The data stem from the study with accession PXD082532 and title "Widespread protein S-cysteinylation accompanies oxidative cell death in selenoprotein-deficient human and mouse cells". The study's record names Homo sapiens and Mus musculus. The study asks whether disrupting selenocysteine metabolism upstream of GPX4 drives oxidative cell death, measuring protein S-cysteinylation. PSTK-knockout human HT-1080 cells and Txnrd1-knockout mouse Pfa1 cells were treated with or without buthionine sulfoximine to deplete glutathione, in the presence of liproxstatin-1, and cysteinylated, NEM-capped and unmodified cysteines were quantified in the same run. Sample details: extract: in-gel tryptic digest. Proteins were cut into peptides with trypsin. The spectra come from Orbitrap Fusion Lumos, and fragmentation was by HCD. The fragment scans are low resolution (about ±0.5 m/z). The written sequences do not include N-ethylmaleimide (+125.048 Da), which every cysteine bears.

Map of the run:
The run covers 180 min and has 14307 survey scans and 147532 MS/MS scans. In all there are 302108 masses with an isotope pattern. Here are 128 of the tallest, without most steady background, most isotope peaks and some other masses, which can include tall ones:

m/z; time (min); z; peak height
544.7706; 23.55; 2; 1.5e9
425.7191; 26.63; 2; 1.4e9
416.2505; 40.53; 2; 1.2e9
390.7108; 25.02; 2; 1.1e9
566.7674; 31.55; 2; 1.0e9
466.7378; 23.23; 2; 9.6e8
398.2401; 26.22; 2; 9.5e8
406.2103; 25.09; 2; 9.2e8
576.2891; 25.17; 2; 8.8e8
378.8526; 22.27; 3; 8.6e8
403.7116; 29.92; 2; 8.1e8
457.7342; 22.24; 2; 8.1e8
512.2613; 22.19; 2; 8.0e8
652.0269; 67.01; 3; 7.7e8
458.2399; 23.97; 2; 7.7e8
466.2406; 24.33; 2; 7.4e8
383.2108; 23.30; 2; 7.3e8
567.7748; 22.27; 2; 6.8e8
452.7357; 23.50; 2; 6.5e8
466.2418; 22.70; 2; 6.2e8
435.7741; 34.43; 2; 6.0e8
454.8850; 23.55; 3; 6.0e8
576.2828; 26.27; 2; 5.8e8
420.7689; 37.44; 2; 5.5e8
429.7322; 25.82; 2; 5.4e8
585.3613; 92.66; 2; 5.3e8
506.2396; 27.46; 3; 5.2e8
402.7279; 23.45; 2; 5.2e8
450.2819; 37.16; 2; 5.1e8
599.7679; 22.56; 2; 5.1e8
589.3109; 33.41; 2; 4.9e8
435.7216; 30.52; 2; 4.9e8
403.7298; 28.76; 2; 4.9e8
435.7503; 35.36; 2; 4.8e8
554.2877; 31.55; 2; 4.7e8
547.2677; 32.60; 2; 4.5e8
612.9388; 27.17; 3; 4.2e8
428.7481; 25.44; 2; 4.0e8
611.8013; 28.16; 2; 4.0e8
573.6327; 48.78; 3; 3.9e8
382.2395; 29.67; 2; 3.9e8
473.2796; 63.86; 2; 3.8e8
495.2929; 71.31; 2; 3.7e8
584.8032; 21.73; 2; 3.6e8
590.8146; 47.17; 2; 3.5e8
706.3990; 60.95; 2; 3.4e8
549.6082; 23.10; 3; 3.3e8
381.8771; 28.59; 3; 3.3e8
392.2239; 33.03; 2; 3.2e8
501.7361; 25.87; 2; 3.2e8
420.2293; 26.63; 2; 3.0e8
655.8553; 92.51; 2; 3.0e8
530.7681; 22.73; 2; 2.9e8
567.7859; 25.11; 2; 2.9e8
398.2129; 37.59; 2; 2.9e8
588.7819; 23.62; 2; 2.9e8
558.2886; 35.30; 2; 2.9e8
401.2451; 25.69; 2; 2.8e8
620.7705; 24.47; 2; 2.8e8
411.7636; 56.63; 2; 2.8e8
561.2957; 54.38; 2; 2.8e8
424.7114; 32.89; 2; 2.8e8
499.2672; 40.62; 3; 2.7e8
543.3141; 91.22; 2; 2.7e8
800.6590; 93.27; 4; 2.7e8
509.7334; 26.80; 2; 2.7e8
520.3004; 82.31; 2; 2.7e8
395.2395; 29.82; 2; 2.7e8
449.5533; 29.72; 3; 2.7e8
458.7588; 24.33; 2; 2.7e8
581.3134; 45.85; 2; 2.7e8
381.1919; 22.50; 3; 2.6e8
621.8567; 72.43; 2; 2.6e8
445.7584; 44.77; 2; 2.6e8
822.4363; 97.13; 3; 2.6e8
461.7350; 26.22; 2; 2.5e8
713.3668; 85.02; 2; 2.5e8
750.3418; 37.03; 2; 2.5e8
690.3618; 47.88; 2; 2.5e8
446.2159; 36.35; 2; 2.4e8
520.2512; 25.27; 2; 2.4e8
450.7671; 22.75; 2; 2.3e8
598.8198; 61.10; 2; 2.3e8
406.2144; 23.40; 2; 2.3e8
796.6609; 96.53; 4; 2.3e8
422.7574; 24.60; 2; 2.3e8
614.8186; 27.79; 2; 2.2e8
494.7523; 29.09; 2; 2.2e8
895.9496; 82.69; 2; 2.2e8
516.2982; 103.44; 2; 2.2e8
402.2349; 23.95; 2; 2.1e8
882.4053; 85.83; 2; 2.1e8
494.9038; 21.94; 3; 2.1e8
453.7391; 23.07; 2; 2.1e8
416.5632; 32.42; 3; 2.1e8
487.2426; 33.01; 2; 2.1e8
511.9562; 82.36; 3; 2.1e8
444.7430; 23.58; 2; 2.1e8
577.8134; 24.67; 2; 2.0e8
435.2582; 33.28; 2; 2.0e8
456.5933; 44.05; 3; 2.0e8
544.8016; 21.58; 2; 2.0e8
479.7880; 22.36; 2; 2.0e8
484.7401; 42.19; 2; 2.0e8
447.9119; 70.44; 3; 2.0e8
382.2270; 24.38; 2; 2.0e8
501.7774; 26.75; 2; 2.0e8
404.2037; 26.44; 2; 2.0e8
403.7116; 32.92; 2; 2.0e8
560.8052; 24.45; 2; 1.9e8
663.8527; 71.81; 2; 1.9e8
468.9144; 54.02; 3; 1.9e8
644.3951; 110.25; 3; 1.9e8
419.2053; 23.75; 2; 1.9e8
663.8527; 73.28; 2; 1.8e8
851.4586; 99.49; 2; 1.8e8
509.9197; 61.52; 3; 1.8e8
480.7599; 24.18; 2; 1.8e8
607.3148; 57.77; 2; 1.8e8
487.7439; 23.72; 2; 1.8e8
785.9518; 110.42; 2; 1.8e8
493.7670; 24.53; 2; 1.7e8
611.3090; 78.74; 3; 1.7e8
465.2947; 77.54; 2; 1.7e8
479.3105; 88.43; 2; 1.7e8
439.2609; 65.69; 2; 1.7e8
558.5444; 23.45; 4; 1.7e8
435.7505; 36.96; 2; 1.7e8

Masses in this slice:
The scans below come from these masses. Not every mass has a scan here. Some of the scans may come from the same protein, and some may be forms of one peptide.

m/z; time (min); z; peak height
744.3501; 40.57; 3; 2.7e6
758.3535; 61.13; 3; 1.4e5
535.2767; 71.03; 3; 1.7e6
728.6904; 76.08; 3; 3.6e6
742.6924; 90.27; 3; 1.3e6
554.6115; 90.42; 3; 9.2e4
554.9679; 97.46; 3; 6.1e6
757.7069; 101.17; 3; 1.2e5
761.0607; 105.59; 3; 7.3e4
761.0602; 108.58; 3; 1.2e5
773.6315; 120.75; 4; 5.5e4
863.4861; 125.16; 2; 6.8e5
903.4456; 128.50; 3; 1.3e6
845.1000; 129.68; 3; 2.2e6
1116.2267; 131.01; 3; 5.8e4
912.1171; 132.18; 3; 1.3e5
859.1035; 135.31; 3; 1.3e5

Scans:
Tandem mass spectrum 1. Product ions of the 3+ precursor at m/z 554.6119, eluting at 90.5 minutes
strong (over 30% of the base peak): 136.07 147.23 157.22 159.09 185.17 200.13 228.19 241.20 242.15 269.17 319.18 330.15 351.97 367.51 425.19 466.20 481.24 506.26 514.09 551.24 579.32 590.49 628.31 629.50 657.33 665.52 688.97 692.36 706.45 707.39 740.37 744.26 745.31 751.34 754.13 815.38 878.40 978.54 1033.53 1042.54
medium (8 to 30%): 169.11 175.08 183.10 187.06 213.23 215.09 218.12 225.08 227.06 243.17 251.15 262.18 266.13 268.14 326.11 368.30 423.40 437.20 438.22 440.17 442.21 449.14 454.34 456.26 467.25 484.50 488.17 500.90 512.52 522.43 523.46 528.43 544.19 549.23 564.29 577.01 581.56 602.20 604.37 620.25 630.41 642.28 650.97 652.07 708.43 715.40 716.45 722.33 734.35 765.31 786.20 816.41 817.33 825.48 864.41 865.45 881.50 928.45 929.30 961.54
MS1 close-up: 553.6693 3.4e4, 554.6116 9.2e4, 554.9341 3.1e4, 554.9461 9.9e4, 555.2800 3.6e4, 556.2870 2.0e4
Identified fragments:
y1	147.23
y2	218.12
y3	319.18
y4	466.20
y6	744.26
y7	815.38
y8	928.45
y9	1042.54
y10²⁺	590.49
y13²⁺	754.13
b2	269.17
b5	620.25
b6	734.35
b9	1033.53
y2-H2O	200.13
b2-H2O	251.15
a2	241.20
imm Y	136.07
y4 M+1	467.25
y7 M+1	816.41
Sequences that fit:
1) (+42.01)-LIVDHNIADYM(+15.99)TAK [0.85]
Source protein: Pre-mRNA-processing-splicing factor 8 (PRPF8, Q6P2Q9, Homo sapiens)

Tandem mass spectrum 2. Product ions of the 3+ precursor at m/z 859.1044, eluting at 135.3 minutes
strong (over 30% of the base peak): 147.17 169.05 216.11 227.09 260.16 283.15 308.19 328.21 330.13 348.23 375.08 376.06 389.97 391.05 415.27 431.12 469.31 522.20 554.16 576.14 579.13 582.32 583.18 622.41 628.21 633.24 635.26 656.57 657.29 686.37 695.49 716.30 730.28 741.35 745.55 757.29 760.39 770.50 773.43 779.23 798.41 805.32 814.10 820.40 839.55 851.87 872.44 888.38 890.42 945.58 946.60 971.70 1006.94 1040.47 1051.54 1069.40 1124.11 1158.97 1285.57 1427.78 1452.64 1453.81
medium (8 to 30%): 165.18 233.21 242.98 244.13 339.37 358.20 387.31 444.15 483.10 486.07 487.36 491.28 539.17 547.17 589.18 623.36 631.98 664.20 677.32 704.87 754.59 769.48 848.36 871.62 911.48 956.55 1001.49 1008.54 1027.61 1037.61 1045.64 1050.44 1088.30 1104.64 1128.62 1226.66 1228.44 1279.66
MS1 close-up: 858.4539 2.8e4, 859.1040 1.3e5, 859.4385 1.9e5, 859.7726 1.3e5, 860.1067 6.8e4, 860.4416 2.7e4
Identified fragments:
y1	147.17
y2	260.16
y3	375.08
y4	522.20
y5	635.26
y6	798.41
y7	945.58
y11	1452.64
y14²⁺	890.42
b2	227.09
b4	469.31
b5	582.32
b6	695.49
b8	911.48
b17²⁺	1027.61
b19²⁺	1158.97
y3-NH3	358.20
b12²⁺ or b6-H2O	677.32
b5 M+1	583.18
y7 M+1	946.60
y11 M+1	1453.81
Sequences that fit:
1) (+42.01)-LANQLLTDLVDDNYFYLFDLK [0.85]
Source protein: Pre-mRNA-processing-splicing factor 8 (PRPF8, Q6P2Q9, Homo sapiens)

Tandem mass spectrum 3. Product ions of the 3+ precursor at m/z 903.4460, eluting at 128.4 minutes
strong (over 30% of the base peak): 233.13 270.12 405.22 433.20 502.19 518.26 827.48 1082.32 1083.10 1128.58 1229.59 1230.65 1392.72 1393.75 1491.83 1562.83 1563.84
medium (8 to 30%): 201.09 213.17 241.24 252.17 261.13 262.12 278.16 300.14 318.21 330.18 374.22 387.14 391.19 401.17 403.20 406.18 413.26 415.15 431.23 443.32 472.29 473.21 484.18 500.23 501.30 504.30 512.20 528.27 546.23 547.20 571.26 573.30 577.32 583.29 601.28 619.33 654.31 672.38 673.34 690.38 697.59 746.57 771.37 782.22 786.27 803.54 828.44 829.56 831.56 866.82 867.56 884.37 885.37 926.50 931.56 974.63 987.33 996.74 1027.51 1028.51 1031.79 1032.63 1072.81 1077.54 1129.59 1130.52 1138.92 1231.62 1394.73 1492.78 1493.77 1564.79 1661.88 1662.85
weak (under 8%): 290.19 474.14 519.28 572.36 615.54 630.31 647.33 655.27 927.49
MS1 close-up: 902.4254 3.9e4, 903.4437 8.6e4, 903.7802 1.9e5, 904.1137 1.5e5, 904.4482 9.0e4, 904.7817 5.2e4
Identified fragments:
y2	262.12
y3	391.19
y4	504.30
y5	690.38
y6	827.48
y7	926.50
y8	1027.51
y9	1128.58
y10	1229.59
y11	1392.72
y12	1491.83
y12²⁺	746.57
y13	1562.83
y14	1661.88
y14²⁺	831.56
y16²⁺	931.56
y18²⁺	1031.79
y19²⁺	1082.32
y20²⁺	1138.92
b3	270.12
b4	433.20
b5	546.23
b6	647.33
y3-NH3	374.22
y5-H2O	672.38
b3-H2O	252.17
b4-H2O	415.15
b5-H2O	528.27
b6-NH3	630.31
a4	405.22
a5	518.26
a6	619.33
y13²⁺ or b15-H2O²⁺	782.22
b5 M+1	547.20
y6 M+1	828.44
y7 M+1	927.49
y8 M+1	1028.51
y9 M+1	1129.59
y10 M+1	1230.65
y11 M+1	1393.75
y12 M+1	1492.78
y13 M+1	1563.84
y14 M+1	1662.85
Sequences that fit:
1) DGPYITAEEAVAVYTTTVHWLESR [0.99]
Source protein: Pre-mRNA-processing-splicing factor 8 (PRPF8, Q6P2Q9, Homo sapiens)

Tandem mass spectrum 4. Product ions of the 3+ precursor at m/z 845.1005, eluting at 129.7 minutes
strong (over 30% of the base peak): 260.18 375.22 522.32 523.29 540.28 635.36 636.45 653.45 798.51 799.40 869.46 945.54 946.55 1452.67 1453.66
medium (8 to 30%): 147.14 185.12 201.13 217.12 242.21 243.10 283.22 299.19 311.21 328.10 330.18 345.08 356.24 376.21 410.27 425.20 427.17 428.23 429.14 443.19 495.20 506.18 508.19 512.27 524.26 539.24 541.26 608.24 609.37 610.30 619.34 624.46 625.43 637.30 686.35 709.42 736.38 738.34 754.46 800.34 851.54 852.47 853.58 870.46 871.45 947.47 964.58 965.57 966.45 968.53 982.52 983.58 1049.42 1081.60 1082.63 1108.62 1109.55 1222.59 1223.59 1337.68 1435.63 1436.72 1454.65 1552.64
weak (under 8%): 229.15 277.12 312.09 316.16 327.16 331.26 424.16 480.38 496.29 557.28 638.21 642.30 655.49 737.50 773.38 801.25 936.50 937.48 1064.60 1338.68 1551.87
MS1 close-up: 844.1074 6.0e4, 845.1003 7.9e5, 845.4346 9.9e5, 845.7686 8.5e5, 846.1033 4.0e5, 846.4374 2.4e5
Relative to scan 2, the neutral mass is about 42.01 Da lighter. The peaks in common include scan 2's y1, y2, y3, y4, y5, y6, y7 and y11. Shifted by that mass: that scan's b2 to 185.12, b4 to 427.17, b5 to 540.28, b6 to 653.45, b8 to 869.46.
Identified fragments:
y1	147.14
y2	260.18
y3	375.22
y4	522.32
y5	635.36
y6	798.51
y7	945.54
y8	1108.62
y9	1222.59
y10	1337.68
y11	1452.67
y12	1551.87
b2	185.12
b3	299.19
b4	427.17
b5	540.28
b6	653.45
b6²⁺	327.16
b7	754.46
b8	869.46
b9	982.52
b10	1081.60
y2-H2O	242.21
y11-NH3	1435.63
b7-H2O	736.38
b8-H2O	851.54
b8-NH3	852.47
b9-H2O	964.58
b9-NH3	965.57
b10-NH3	1064.60
a5	512.27
b4 M+1	428.23
b5 M+1	541.26
y6 M+1	799.40
b8-NH3 M+1	853.58
b8 M+1	870.46
y7 M+1	946.55
b9-NH3 M+1	966.45
b9 M+1	983.58
b10 M+1	1082.63
y8 M+1	1109.55
y9 M+1	1223.59
y10 M+1	1338.68
y11-NH3 M+1	1436.72
y11 M+1	1453.66
Sequences that fit:
1) LANQLLTDLVDDNYFYLFDLK [0.99]
Source protein: Pre-mRNA-processing-splicing factor 8 (PRPF8, Q6P2Q9, Homo sapiens)

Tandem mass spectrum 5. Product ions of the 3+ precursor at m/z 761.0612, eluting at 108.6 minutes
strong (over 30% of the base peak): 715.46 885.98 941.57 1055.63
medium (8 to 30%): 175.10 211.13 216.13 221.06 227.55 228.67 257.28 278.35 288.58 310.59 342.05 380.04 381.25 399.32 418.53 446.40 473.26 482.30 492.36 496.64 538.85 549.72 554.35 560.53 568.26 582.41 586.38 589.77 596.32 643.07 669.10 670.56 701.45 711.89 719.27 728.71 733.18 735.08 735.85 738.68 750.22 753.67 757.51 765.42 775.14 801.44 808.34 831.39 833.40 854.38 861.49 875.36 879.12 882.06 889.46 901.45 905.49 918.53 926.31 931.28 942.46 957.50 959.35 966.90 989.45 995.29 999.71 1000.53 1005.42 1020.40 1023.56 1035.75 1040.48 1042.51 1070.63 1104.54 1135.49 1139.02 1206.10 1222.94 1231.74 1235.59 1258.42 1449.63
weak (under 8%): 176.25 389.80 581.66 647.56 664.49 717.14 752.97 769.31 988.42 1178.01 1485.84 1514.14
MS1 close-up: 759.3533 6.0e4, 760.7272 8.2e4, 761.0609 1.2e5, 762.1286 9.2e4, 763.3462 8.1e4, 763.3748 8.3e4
Identified fragments:
y1	175.10
y6	715.46
y8	941.57
y9	1040.48
y10²⁺	589.77
y13²⁺	735.08
y18³⁺	647.56
y20²⁺	1055.63
b4	399.32
b11	1104.54
y4-NH3	473.26
b4-H2O	381.25
b15-H2O²⁺	775.14
b19-H2O²⁺	988.42
a2	257.28
y8 M+1	942.46
Sequences that fit:
1) (+42.01)-ELGGLGMLSM(+15.99)GHVLIPQSDLR [0.70]
2) (+42.01)-ELGGLGM(+15.99)LSMGHVLIPQSDLR [0.15]
The fragments leave the site open.
Source protein: Pre-mRNA-processing-splicing factor 8 (PRPF8, Q6P2Q9, Homo sapiens)

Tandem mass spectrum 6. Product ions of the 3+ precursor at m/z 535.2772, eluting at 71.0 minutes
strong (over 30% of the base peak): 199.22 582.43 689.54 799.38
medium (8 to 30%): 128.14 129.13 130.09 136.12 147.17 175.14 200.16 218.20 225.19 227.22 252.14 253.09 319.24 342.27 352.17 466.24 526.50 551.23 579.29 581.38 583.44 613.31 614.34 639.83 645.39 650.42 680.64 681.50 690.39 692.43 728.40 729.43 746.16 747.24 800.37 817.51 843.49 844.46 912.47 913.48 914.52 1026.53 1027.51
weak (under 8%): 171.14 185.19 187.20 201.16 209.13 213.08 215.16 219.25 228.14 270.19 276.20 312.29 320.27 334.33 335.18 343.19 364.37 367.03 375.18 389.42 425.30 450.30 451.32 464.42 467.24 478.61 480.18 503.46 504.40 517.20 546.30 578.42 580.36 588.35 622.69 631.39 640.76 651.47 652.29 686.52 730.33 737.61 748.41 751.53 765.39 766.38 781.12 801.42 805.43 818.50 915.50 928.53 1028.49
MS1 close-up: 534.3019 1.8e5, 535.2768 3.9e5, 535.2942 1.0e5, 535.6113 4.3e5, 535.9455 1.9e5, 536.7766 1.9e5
Relative to scan 1, this peptide measures about 58.00 Da lighter. Recurring here: that scan's y1, y2 and y3.
Identified fragments:
y1	147.17
y2	218.20
y3	319.24
y4	450.30
y5	613.31
y6	728.40
y7	799.38
y8	912.47
y9	1026.53
y10²⁺	582.43
y11²⁺	639.83
y12²⁺	689.54
y13²⁺	746.16
b2	227.22
b5	578.42
b6	692.43
b7	805.43
a2	199.22
imm Y	136.12
y7 M+1	800.37
y8 M+1	913.48
y9 M+1	1027.51
Sequences that fit:
1) LIVDHNIADYMTAK [0.99]
Source protein: Pre-mRNA-processing-splicing factor 8 (PRPF8, Q6P2Q9, Homo sapiens)

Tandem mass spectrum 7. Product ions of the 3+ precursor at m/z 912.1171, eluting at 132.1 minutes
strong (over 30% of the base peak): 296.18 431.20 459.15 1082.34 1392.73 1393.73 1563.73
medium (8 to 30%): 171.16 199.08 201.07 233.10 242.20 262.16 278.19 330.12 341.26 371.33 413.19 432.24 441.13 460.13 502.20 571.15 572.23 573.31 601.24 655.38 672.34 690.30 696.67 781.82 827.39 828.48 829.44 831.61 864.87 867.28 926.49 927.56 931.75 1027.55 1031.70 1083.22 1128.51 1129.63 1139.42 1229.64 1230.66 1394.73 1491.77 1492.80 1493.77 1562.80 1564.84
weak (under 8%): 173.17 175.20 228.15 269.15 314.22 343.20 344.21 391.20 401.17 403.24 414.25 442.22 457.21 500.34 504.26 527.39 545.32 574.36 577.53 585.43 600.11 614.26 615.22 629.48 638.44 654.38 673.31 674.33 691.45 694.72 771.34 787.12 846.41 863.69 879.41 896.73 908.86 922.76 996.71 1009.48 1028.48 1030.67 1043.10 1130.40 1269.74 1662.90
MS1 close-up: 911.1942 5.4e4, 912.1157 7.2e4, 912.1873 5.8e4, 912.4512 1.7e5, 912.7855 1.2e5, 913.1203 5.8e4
Against scan 3, the neutral mass is about 26.01 Da heavier. Shared peaks include that scan's y10, y11, y12, y13, y14²⁺, y16²⁺, y18²⁺ and y19²⁺. Moved by the same mass: that scan's b3 to 296.18, b4 to 459.15, b5 to 572.23.
Identified fragments:
y1	175.20
y2	262.16
y3	391.20
y4	504.26
y5	690.30
y6	827.39
y7	926.49
y8	1027.55
y9	1128.51
y10	1229.64
y11	1392.73
y12	1491.77
y13	1562.80
y13²⁺	781.82
y14²⁺	831.61
y15²⁺	867.28
y16²⁺	931.75
y18²⁺	1031.70
y19²⁺	1082.34
b2	199.08
b3	296.18
b4	459.15
b5	572.23
y8-H2O	1009.48
b3-H2O	278.19
b4-H2O	441.13
b6-H2O	655.38
a2	171.16
a4	431.20
b4 M+1	460.13
y5 M+1	691.45
y8 M+1	1028.48
y9 M+1	1129.63
y10 M+1	1230.66
y11 M+1	1393.73
y12 M+1	1492.80
Sequences that fit:
1) (+26.02)-DGPYITAEEAVAVYTTTVHWLESR [0.85]
Source protein: Pre-mRNA-processing-splicing factor 8 (PRPF8, Q6P2Q9, Homo sapiens)

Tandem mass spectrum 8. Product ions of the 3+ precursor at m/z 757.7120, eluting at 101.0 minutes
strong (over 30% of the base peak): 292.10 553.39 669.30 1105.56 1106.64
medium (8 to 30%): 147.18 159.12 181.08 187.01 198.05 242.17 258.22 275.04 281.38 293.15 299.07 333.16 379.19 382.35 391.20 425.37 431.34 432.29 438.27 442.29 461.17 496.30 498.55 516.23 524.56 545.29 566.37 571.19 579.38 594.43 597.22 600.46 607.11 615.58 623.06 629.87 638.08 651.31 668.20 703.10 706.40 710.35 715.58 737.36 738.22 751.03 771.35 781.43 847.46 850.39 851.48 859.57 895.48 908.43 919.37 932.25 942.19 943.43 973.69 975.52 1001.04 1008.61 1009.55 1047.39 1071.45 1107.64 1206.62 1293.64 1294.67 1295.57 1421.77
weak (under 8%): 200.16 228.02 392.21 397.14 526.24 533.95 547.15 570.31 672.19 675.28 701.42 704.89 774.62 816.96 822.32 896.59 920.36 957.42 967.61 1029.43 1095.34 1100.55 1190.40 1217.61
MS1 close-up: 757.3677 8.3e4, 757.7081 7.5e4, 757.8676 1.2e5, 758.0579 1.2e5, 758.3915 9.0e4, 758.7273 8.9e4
Identified fragments:
y1	147.18
y2	333.16
y3	496.30
y4	597.22
y6	781.43
y7	895.48
y8	1008.61
y9	1105.56
y9²⁺	553.39
y10	1206.62
y11	1293.64
y12	1421.77
b2	292.10
b3	391.20
b7	737.36
b8	850.39
y5-NH3	651.31
b4-NH3	461.17
a8	822.32
imm W	159.12
b7 M+1	738.22
b8 M+1	851.48
y7 M+1	896.59
y8 M+1	1009.55
y9 M+1	1106.64
Sequences that fit:
1) YQVSSN(+0.98)GIQSTPLNLATYWK [0.95]
Source protein: F-BAR domain only protein 2 (FCHO2, Q0JRZ9, Homo sapiens)

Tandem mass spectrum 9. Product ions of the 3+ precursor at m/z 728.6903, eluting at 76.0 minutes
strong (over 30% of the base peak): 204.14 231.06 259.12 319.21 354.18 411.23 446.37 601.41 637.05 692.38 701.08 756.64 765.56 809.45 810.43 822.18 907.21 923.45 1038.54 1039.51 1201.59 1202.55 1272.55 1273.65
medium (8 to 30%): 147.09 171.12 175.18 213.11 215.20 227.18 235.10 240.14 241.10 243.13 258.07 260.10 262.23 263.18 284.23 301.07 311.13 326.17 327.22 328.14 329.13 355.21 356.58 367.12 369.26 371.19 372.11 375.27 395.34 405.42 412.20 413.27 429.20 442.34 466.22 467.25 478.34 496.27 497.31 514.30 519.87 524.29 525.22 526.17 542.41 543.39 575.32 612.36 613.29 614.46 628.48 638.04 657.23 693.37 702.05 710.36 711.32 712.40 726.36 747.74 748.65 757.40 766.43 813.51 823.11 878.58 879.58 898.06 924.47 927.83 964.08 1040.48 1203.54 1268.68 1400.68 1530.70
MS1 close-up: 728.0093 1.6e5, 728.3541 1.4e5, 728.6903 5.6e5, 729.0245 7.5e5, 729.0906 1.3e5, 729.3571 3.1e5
Identified fragments:
y1	175.18
y2	262.23
y3	375.27
y4	446.37
y5	575.32
y6	712.40
y7	809.45
y7²⁺	405.42
y8	923.45
y9	1038.54
y9²⁺	519.87
y10	1201.59
y10²⁺	601.41
y11	1272.55
y11²⁺	637.05
y12	1400.68
y12²⁺	701.08
y13²⁺	765.56
y14²⁺	822.18
y15²⁺	878.58
y16²⁺	907.21
b2	259.12
b3	372.11
b4	429.20
b2-H2O	241.10
b3-H2O	354.18
b4-H2O	411.23
b5-H2O	524.29
a2	231.06
a5	514.30
b5 or y14-H2O³⁺	542.41
b3-H2O M+1	355.21
b4-H2O M+1	412.20
b5-H2O M+1	525.22
y7 M+1	810.43
y8 M+1	924.47
y9 M+1	1039.51
y10 M+1	1202.55
y11 M+1	1273.65
Sequences that fit:
1) EELGLIEQAYDNPHEALSR [0.99]
Source protein: Pre-mRNA-processing-splicing factor 8 (PRPF8, Q6P2Q9, Homo sapiens)

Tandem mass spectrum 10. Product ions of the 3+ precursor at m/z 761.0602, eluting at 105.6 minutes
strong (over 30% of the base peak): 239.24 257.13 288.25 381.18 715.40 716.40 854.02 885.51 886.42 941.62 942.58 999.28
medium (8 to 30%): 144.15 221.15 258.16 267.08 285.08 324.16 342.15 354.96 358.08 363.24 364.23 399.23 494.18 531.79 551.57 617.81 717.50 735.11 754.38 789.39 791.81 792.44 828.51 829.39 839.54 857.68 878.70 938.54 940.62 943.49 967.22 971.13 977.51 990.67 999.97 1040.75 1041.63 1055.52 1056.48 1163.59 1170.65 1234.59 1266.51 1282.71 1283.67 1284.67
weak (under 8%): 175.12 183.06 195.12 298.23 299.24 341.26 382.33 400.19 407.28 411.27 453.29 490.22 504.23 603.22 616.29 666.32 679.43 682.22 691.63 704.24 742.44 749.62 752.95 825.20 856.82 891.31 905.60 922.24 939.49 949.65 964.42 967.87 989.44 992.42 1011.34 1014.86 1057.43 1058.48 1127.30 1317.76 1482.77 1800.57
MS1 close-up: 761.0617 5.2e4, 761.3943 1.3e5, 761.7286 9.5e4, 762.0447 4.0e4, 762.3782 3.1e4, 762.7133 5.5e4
Identified fragments:
y1	175.12
y2	288.25
y4	490.22
y6	715.40
y7	828.51
y8	941.62
y9	1040.75
y11	1234.59
y11²⁺	617.81
y12²⁺	691.63
y13²⁺	735.11
y14²⁺	791.81
y16²⁺	885.51
y19²⁺	999.28
y20²⁺	1055.52
b2	285.08
b3	342.15
b4	399.23
b2-H2O	267.08
b3-H2O	324.16
b4-H2O	381.18
a1	144.15
a2	257.13
b4-H2O M+1	382.33
b4 M+1	400.19
y6 M+1	716.40
y7 M+1	829.39
y9 M+1	1041.63
Sequences that fit:
1) (+42.01)-ELGGLGMLSM(+15.99)GHVLIPQSDLR [0.65]
Source protein: Pre-mRNA-processing-splicing factor 8 (PRPF8, Q6P2Q9, Homo sapiens), if the peptide is right

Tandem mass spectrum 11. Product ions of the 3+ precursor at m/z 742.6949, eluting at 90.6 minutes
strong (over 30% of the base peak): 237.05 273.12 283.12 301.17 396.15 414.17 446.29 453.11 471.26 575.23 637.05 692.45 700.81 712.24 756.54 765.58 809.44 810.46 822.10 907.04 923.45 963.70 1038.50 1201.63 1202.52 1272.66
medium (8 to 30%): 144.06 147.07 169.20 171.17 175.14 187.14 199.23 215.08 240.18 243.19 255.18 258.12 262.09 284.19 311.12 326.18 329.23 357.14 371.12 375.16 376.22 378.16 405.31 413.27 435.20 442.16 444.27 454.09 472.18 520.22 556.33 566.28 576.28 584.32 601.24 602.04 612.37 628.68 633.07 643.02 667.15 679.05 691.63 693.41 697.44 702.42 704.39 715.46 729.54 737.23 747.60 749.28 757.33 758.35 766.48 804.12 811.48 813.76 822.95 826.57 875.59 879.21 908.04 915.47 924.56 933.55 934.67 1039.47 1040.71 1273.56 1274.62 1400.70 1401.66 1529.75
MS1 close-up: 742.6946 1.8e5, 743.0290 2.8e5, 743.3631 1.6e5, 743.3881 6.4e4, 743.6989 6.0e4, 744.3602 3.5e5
Identified fragments:
y1	175.14
y2	262.09
y3	375.16
y4	446.29
y5	575.23
y6	712.24
y7	809.44
y7²⁺	405.31
y8	923.45
y9	1038.50
y9²⁺	520.22
y10	1201.63
y10²⁺	601.24
y11	1272.66
y11²⁺	637.05
y12	1400.70
y12²⁺	700.81
y13	1529.75
y13²⁺	765.58
y14²⁺	822.10
y16²⁺	907.04
y17²⁺	963.70
b2	301.17
b3	414.17
b4	471.26
b5	584.32
b6	697.44
b2-H2O	283.12
b3-H2O	396.15
b5-H2O	566.28
a1	144.06
a2	273.12
a5	556.33
b14²⁺ or b7	826.57
b4 M+1	472.18
y5 M+1	576.28
y7 M+1	810.46
y8 M+1	924.56
y9 M+1	1039.47
y11 M+1	1273.56
Sequences that fit:
1) (+42.01)-EELGLIEQAYDNPHEALSR [0.35]
Source protein: Pre-mRNA-processing-splicing factor 8 (PRPF8, Q6P2Q9, Homo sapiens), if the peptide is right

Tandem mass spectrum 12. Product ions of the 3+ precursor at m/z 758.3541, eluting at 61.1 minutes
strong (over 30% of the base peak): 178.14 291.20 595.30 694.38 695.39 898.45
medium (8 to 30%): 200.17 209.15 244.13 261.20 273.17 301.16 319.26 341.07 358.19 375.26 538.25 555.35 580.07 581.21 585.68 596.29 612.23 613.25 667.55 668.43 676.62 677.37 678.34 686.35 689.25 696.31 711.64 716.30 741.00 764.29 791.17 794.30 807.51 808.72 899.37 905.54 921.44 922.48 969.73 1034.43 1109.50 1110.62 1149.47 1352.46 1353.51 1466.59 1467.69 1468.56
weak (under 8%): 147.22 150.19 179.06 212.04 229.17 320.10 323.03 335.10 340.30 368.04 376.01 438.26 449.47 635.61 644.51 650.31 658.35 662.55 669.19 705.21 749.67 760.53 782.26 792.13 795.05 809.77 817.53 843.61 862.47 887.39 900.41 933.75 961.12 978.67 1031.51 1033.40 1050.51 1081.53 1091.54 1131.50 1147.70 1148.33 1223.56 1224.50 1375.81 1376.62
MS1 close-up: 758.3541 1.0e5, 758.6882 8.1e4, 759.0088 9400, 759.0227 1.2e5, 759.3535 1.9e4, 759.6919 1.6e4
Identified fragments:
y1	147.22
y2	261.20
y3	375.26
y4	538.25
y5	595.30
y6	694.38
y7	807.51
y8	921.44
y9	1050.51
y12	1375.81
y14²⁺	794.30
y18²⁺	1034.43
b2	319.26
b5	686.35
b7	898.45
b9	1109.50
b9²⁺	555.35
b10	1223.56
b10²⁺	612.23
b11	1352.46
b12	1466.59
y2-NH3	244.13
y3-NH3	358.19
b2-H2O	301.16
b9-H2O	1091.54
a1	178.14
a2	291.20
a5	658.35
y5 M+1	596.29
y6 M+1	695.39
b7 M+1	899.37
b9 M+1	1110.62
b11 M+1	1353.51
b12 M+1	1467.69
Sequences that fit:
1) (+42.01)-YLTEHPDPNNENIVGYNNK [0.75]
Source protein: Pre-mRNA-processing-splicing factor 8 (PRPF8, Q6P2Q9, Homo sapiens), if the peptide is right

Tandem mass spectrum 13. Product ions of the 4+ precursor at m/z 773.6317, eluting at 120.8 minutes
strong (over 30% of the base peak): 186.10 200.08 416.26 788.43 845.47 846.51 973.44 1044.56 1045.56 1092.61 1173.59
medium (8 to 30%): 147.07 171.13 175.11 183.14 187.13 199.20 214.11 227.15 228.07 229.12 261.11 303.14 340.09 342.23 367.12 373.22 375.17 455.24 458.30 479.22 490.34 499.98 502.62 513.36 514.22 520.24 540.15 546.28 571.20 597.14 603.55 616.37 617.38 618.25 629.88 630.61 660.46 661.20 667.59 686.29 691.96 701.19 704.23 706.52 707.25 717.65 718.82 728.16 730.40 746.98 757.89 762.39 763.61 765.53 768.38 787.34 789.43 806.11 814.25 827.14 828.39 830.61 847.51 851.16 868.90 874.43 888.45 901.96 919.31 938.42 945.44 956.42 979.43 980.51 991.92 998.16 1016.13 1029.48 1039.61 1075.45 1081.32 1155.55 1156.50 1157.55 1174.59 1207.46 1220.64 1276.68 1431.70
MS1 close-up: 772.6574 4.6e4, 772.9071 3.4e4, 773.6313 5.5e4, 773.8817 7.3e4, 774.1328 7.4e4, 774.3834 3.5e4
Identified fragments:
y1	175.11
y2	303.14
y3	416.26
y5	616.37
y7	788.43
y8	845.47
y9	973.44
y10	1044.56
y11	1173.59
b2	214.11
b6	704.23
b8	979.43
b9	1092.61
y11-H2O	1155.55
b6-H2O	686.29
b9-NH3	1075.45
a2	186.10
y8 M+1	846.51
y10 M+1	1045.56
y11 M+1	1174.59
Sequences that fit:
1) NVEDM(+15.99)VQFINNILDGTVEAQGGDSILQR [0.99]
Source protein: Protein disulfide-isomerase TMX3 (TMX3, Q96JJ7, Homo sapiens)

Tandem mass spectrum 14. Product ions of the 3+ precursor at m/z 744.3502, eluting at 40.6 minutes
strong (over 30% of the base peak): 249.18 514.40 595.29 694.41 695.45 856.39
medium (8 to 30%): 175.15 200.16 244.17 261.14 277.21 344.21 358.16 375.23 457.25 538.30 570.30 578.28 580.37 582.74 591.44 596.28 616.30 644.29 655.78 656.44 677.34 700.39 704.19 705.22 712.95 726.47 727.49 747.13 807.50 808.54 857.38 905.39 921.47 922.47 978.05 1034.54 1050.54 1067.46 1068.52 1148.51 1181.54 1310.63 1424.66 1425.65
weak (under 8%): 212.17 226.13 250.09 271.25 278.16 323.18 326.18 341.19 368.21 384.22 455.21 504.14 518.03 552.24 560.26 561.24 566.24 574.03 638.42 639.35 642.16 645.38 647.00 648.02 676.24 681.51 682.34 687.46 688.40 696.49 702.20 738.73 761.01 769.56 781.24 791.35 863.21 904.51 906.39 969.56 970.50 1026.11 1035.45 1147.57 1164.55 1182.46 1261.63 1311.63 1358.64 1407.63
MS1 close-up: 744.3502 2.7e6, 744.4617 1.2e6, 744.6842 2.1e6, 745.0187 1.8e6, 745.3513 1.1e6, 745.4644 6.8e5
Identified fragments:
y2	261.14
y3	375.23
y4	538.30
y5	595.29
y6	694.41
y7	807.50
y8	921.47
y9	1050.54
y10	1164.55
y12²⁺	688.40
y17²⁺	978.05
b2	277.21
b5	644.29
b7	856.39
b9	1067.46
b10	1181.54
b10²⁺	591.44
b11	1310.63
b11²⁺	655.78
b12	1424.66
b12²⁺	712.95
b13²⁺	769.56
y2-NH3	244.17
y3-NH3	358.16
y5-NH3	578.28
y6-NH3	677.34
y8-NH3	904.51
y10-NH3	1147.57
y11-NH3	1261.63
y12-NH3	1358.64
b12-NH3	1407.63
a2	249.18
a5	616.30
y5 M+1	596.28
b5 M+1	645.38
y6 M+1	695.45
y7 M+1	808.54
b7 M+1	857.38
y8 M+1	922.47
b9 M+1	1068.52
b10 M+1	1182.46
b11 M+1	1311.63
b12 M+1	1425.65
Sequences that fit:
1) YLTEHPDPNNENIVGYNNK [0.99]
Source protein: Pre-mRNA-processing-splicing factor 8 (PRPF8, Q6P2Q9, Homo sapiens)

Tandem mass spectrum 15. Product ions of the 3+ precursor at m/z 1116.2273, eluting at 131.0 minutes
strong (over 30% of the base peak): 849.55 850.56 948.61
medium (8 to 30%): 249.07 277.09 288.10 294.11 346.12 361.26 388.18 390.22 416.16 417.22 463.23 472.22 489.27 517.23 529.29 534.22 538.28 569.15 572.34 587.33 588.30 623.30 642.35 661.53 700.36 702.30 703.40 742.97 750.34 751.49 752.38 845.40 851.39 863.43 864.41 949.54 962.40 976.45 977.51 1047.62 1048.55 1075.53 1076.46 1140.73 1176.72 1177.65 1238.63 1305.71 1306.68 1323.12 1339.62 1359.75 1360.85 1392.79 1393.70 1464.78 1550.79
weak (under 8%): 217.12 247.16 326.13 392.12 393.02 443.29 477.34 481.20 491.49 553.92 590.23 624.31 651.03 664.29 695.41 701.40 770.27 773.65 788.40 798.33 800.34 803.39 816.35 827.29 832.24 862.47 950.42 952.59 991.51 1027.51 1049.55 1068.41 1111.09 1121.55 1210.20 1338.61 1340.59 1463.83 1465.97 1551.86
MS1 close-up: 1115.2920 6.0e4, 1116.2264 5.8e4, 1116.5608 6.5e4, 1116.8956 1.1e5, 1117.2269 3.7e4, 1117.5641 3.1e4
Identified fragments:
y3	361.26
y5	623.30
y8	948.61
y9	1047.62
y10	1176.72
y11	1305.71
y12	1392.79
y13	1463.83
y14	1550.79
b2	277.09
b3	392.12
b4	463.23
b5	534.22
b7	750.34
b8	863.43
b9	976.45
b10	1075.53
b11	1238.63
b12	1339.62
y4-NH3	443.29
b8-H2O	845.40
a2	249.07
y7 or y15²⁺	849.55
b7 M+1	751.49
y8 M+1	949.54
b12 M+1	1340.59
y12 M+1	1393.70
y14 M+1	1551.86
Sequences that fit:
1) YIDAASELIVYTYFFSASEEVVPEYVTLK [0.99]
Source protein: Protein disulfide-isomerase TMX3 (TMX3, Q96JJ7, Homo sapiens)

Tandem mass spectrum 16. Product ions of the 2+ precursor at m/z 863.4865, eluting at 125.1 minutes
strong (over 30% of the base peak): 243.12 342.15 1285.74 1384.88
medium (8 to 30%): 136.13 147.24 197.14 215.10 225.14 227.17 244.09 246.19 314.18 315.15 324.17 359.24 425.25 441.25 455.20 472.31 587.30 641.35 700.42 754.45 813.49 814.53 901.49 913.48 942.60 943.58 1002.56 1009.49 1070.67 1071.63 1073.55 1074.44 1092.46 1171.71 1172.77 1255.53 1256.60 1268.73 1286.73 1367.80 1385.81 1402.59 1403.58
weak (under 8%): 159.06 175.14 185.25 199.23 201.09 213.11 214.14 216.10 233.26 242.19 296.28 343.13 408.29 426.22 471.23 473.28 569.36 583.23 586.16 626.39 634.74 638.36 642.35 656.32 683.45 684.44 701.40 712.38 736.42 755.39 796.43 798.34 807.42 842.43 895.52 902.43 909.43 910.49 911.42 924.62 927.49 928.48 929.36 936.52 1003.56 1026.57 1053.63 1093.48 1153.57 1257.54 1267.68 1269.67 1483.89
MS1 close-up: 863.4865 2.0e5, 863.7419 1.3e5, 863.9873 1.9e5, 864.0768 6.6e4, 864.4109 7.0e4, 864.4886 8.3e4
Identified fragments:
y1	147.24
y2	246.19
y3	359.24
y4	472.31
y5	587.30
y6	700.42
y7	813.49
y8	942.60
y9	1070.67
y10	1171.71
y11	1285.74
y12	1384.88
y13	1483.89
b2	243.12
b3	342.15
b4	441.25
b6	656.32
b8	913.48
b9	1026.57
y5-H2O	569.36
y6-NH3	683.45
y7-NH3	796.43
y8-H2O	924.62
y9-NH3	1053.63
y11-H2O	1267.68
y11-NH3	1268.73
b2-H2O	225.14
b3-H2O	324.17
b6-H2O	638.36
b8-H2O	895.52
b9-NH3	1009.49
a2	215.10
a3	314.18
y12-NH3 or b12	1367.80
y6 M+1	701.40
y8 M+1	943.58
y9 M+1	1071.63
y10 M+1	1172.77
y11-NH3 M+1	1269.67
y11 M+1	1286.73
y12 M+1	1385.81
Sequences that fit:
1) (+42.01)-EAVVNTQELLDLLVK [0.75]
Source protein: Pre-mRNA-processing-splicing factor 8 (PRPF8, Q6P2Q9, Homo sapiens), if the peptide is right

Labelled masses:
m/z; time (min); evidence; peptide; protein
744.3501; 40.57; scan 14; YLTEHPDPNNENIVGYNNK; PRPF8
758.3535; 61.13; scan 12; (+42.01)-YLTEHPDPNNENIVGYNNK (uncertain); PRPF8, if the peptide is right
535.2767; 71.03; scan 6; LIVDHNIADYMTAK; PRPF8
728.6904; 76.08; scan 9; EELGLIEQAYDNPHEALSR; PRPF8
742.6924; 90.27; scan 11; (+42.01)-EELGLIEQAYDNPHEALSR (only a guess); PRPF8, if the peptide is right
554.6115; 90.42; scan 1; (+42.01)-LIVDHNIADYM(+15.99)TAK; PRPF8
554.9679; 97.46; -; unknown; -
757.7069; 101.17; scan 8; YQVSSN(+0.98)GIQSTPLNLATYWK; FCHO2
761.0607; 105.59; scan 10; (+42.01)-ELGGLGMLSM(+15.99)GHVLIPQSDLR (uncertain); PRPF8, if the peptide is right
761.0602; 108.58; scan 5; (+42.01)-ELGGLGMLSM(+15.99)GHVLIPQSDLR (site uncertain); PRPF8
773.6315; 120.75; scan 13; NVEDM(+15.99)VQFINNILDGTVEAQGGDSILQR; TMX3
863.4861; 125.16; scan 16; (+42.01)-EAVVNTQELLDLLVK (uncertain); PRPF8, if the peptide is right
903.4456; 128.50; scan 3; DGPYITAEEAVAVYTTTVHWLESR; PRPF8
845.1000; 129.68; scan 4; LANQLLTDLVDDNYFYLFDLK; PRPF8
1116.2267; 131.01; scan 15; YIDAASELIVYTYFFSASEEVVPEYVTLK; TMX3
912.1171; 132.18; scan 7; (+26.02)-DGPYITAEEAVAVYTTTVHWLESR; PRPF8
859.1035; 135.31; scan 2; (+42.01)-LANQLLTDLVDDNYFYLFDLK; PRPF8

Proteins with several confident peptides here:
- Scans 1, 2, 3, 4, 5, 6, 7, 9 and 14: 6 peptides of Pre-mRNA-processing-splicing factor 8 (PRPF8, Q6P2Q9, Homo sapiens). These scans cover residues 241-261, 797-820, 862-880, 999-1012, 1113-1131 and 1321-1341 of its 2335 residues. Scans 10, 11, 12 and 16 may belong here too.
- Scans 13 and 15: 2 peptides of Protein disulfide-isomerase TMX3 (TMX3, Q96JJ7, Homo sapiens). These scans cover residues 167-195 and 328-355 of its 454 residues.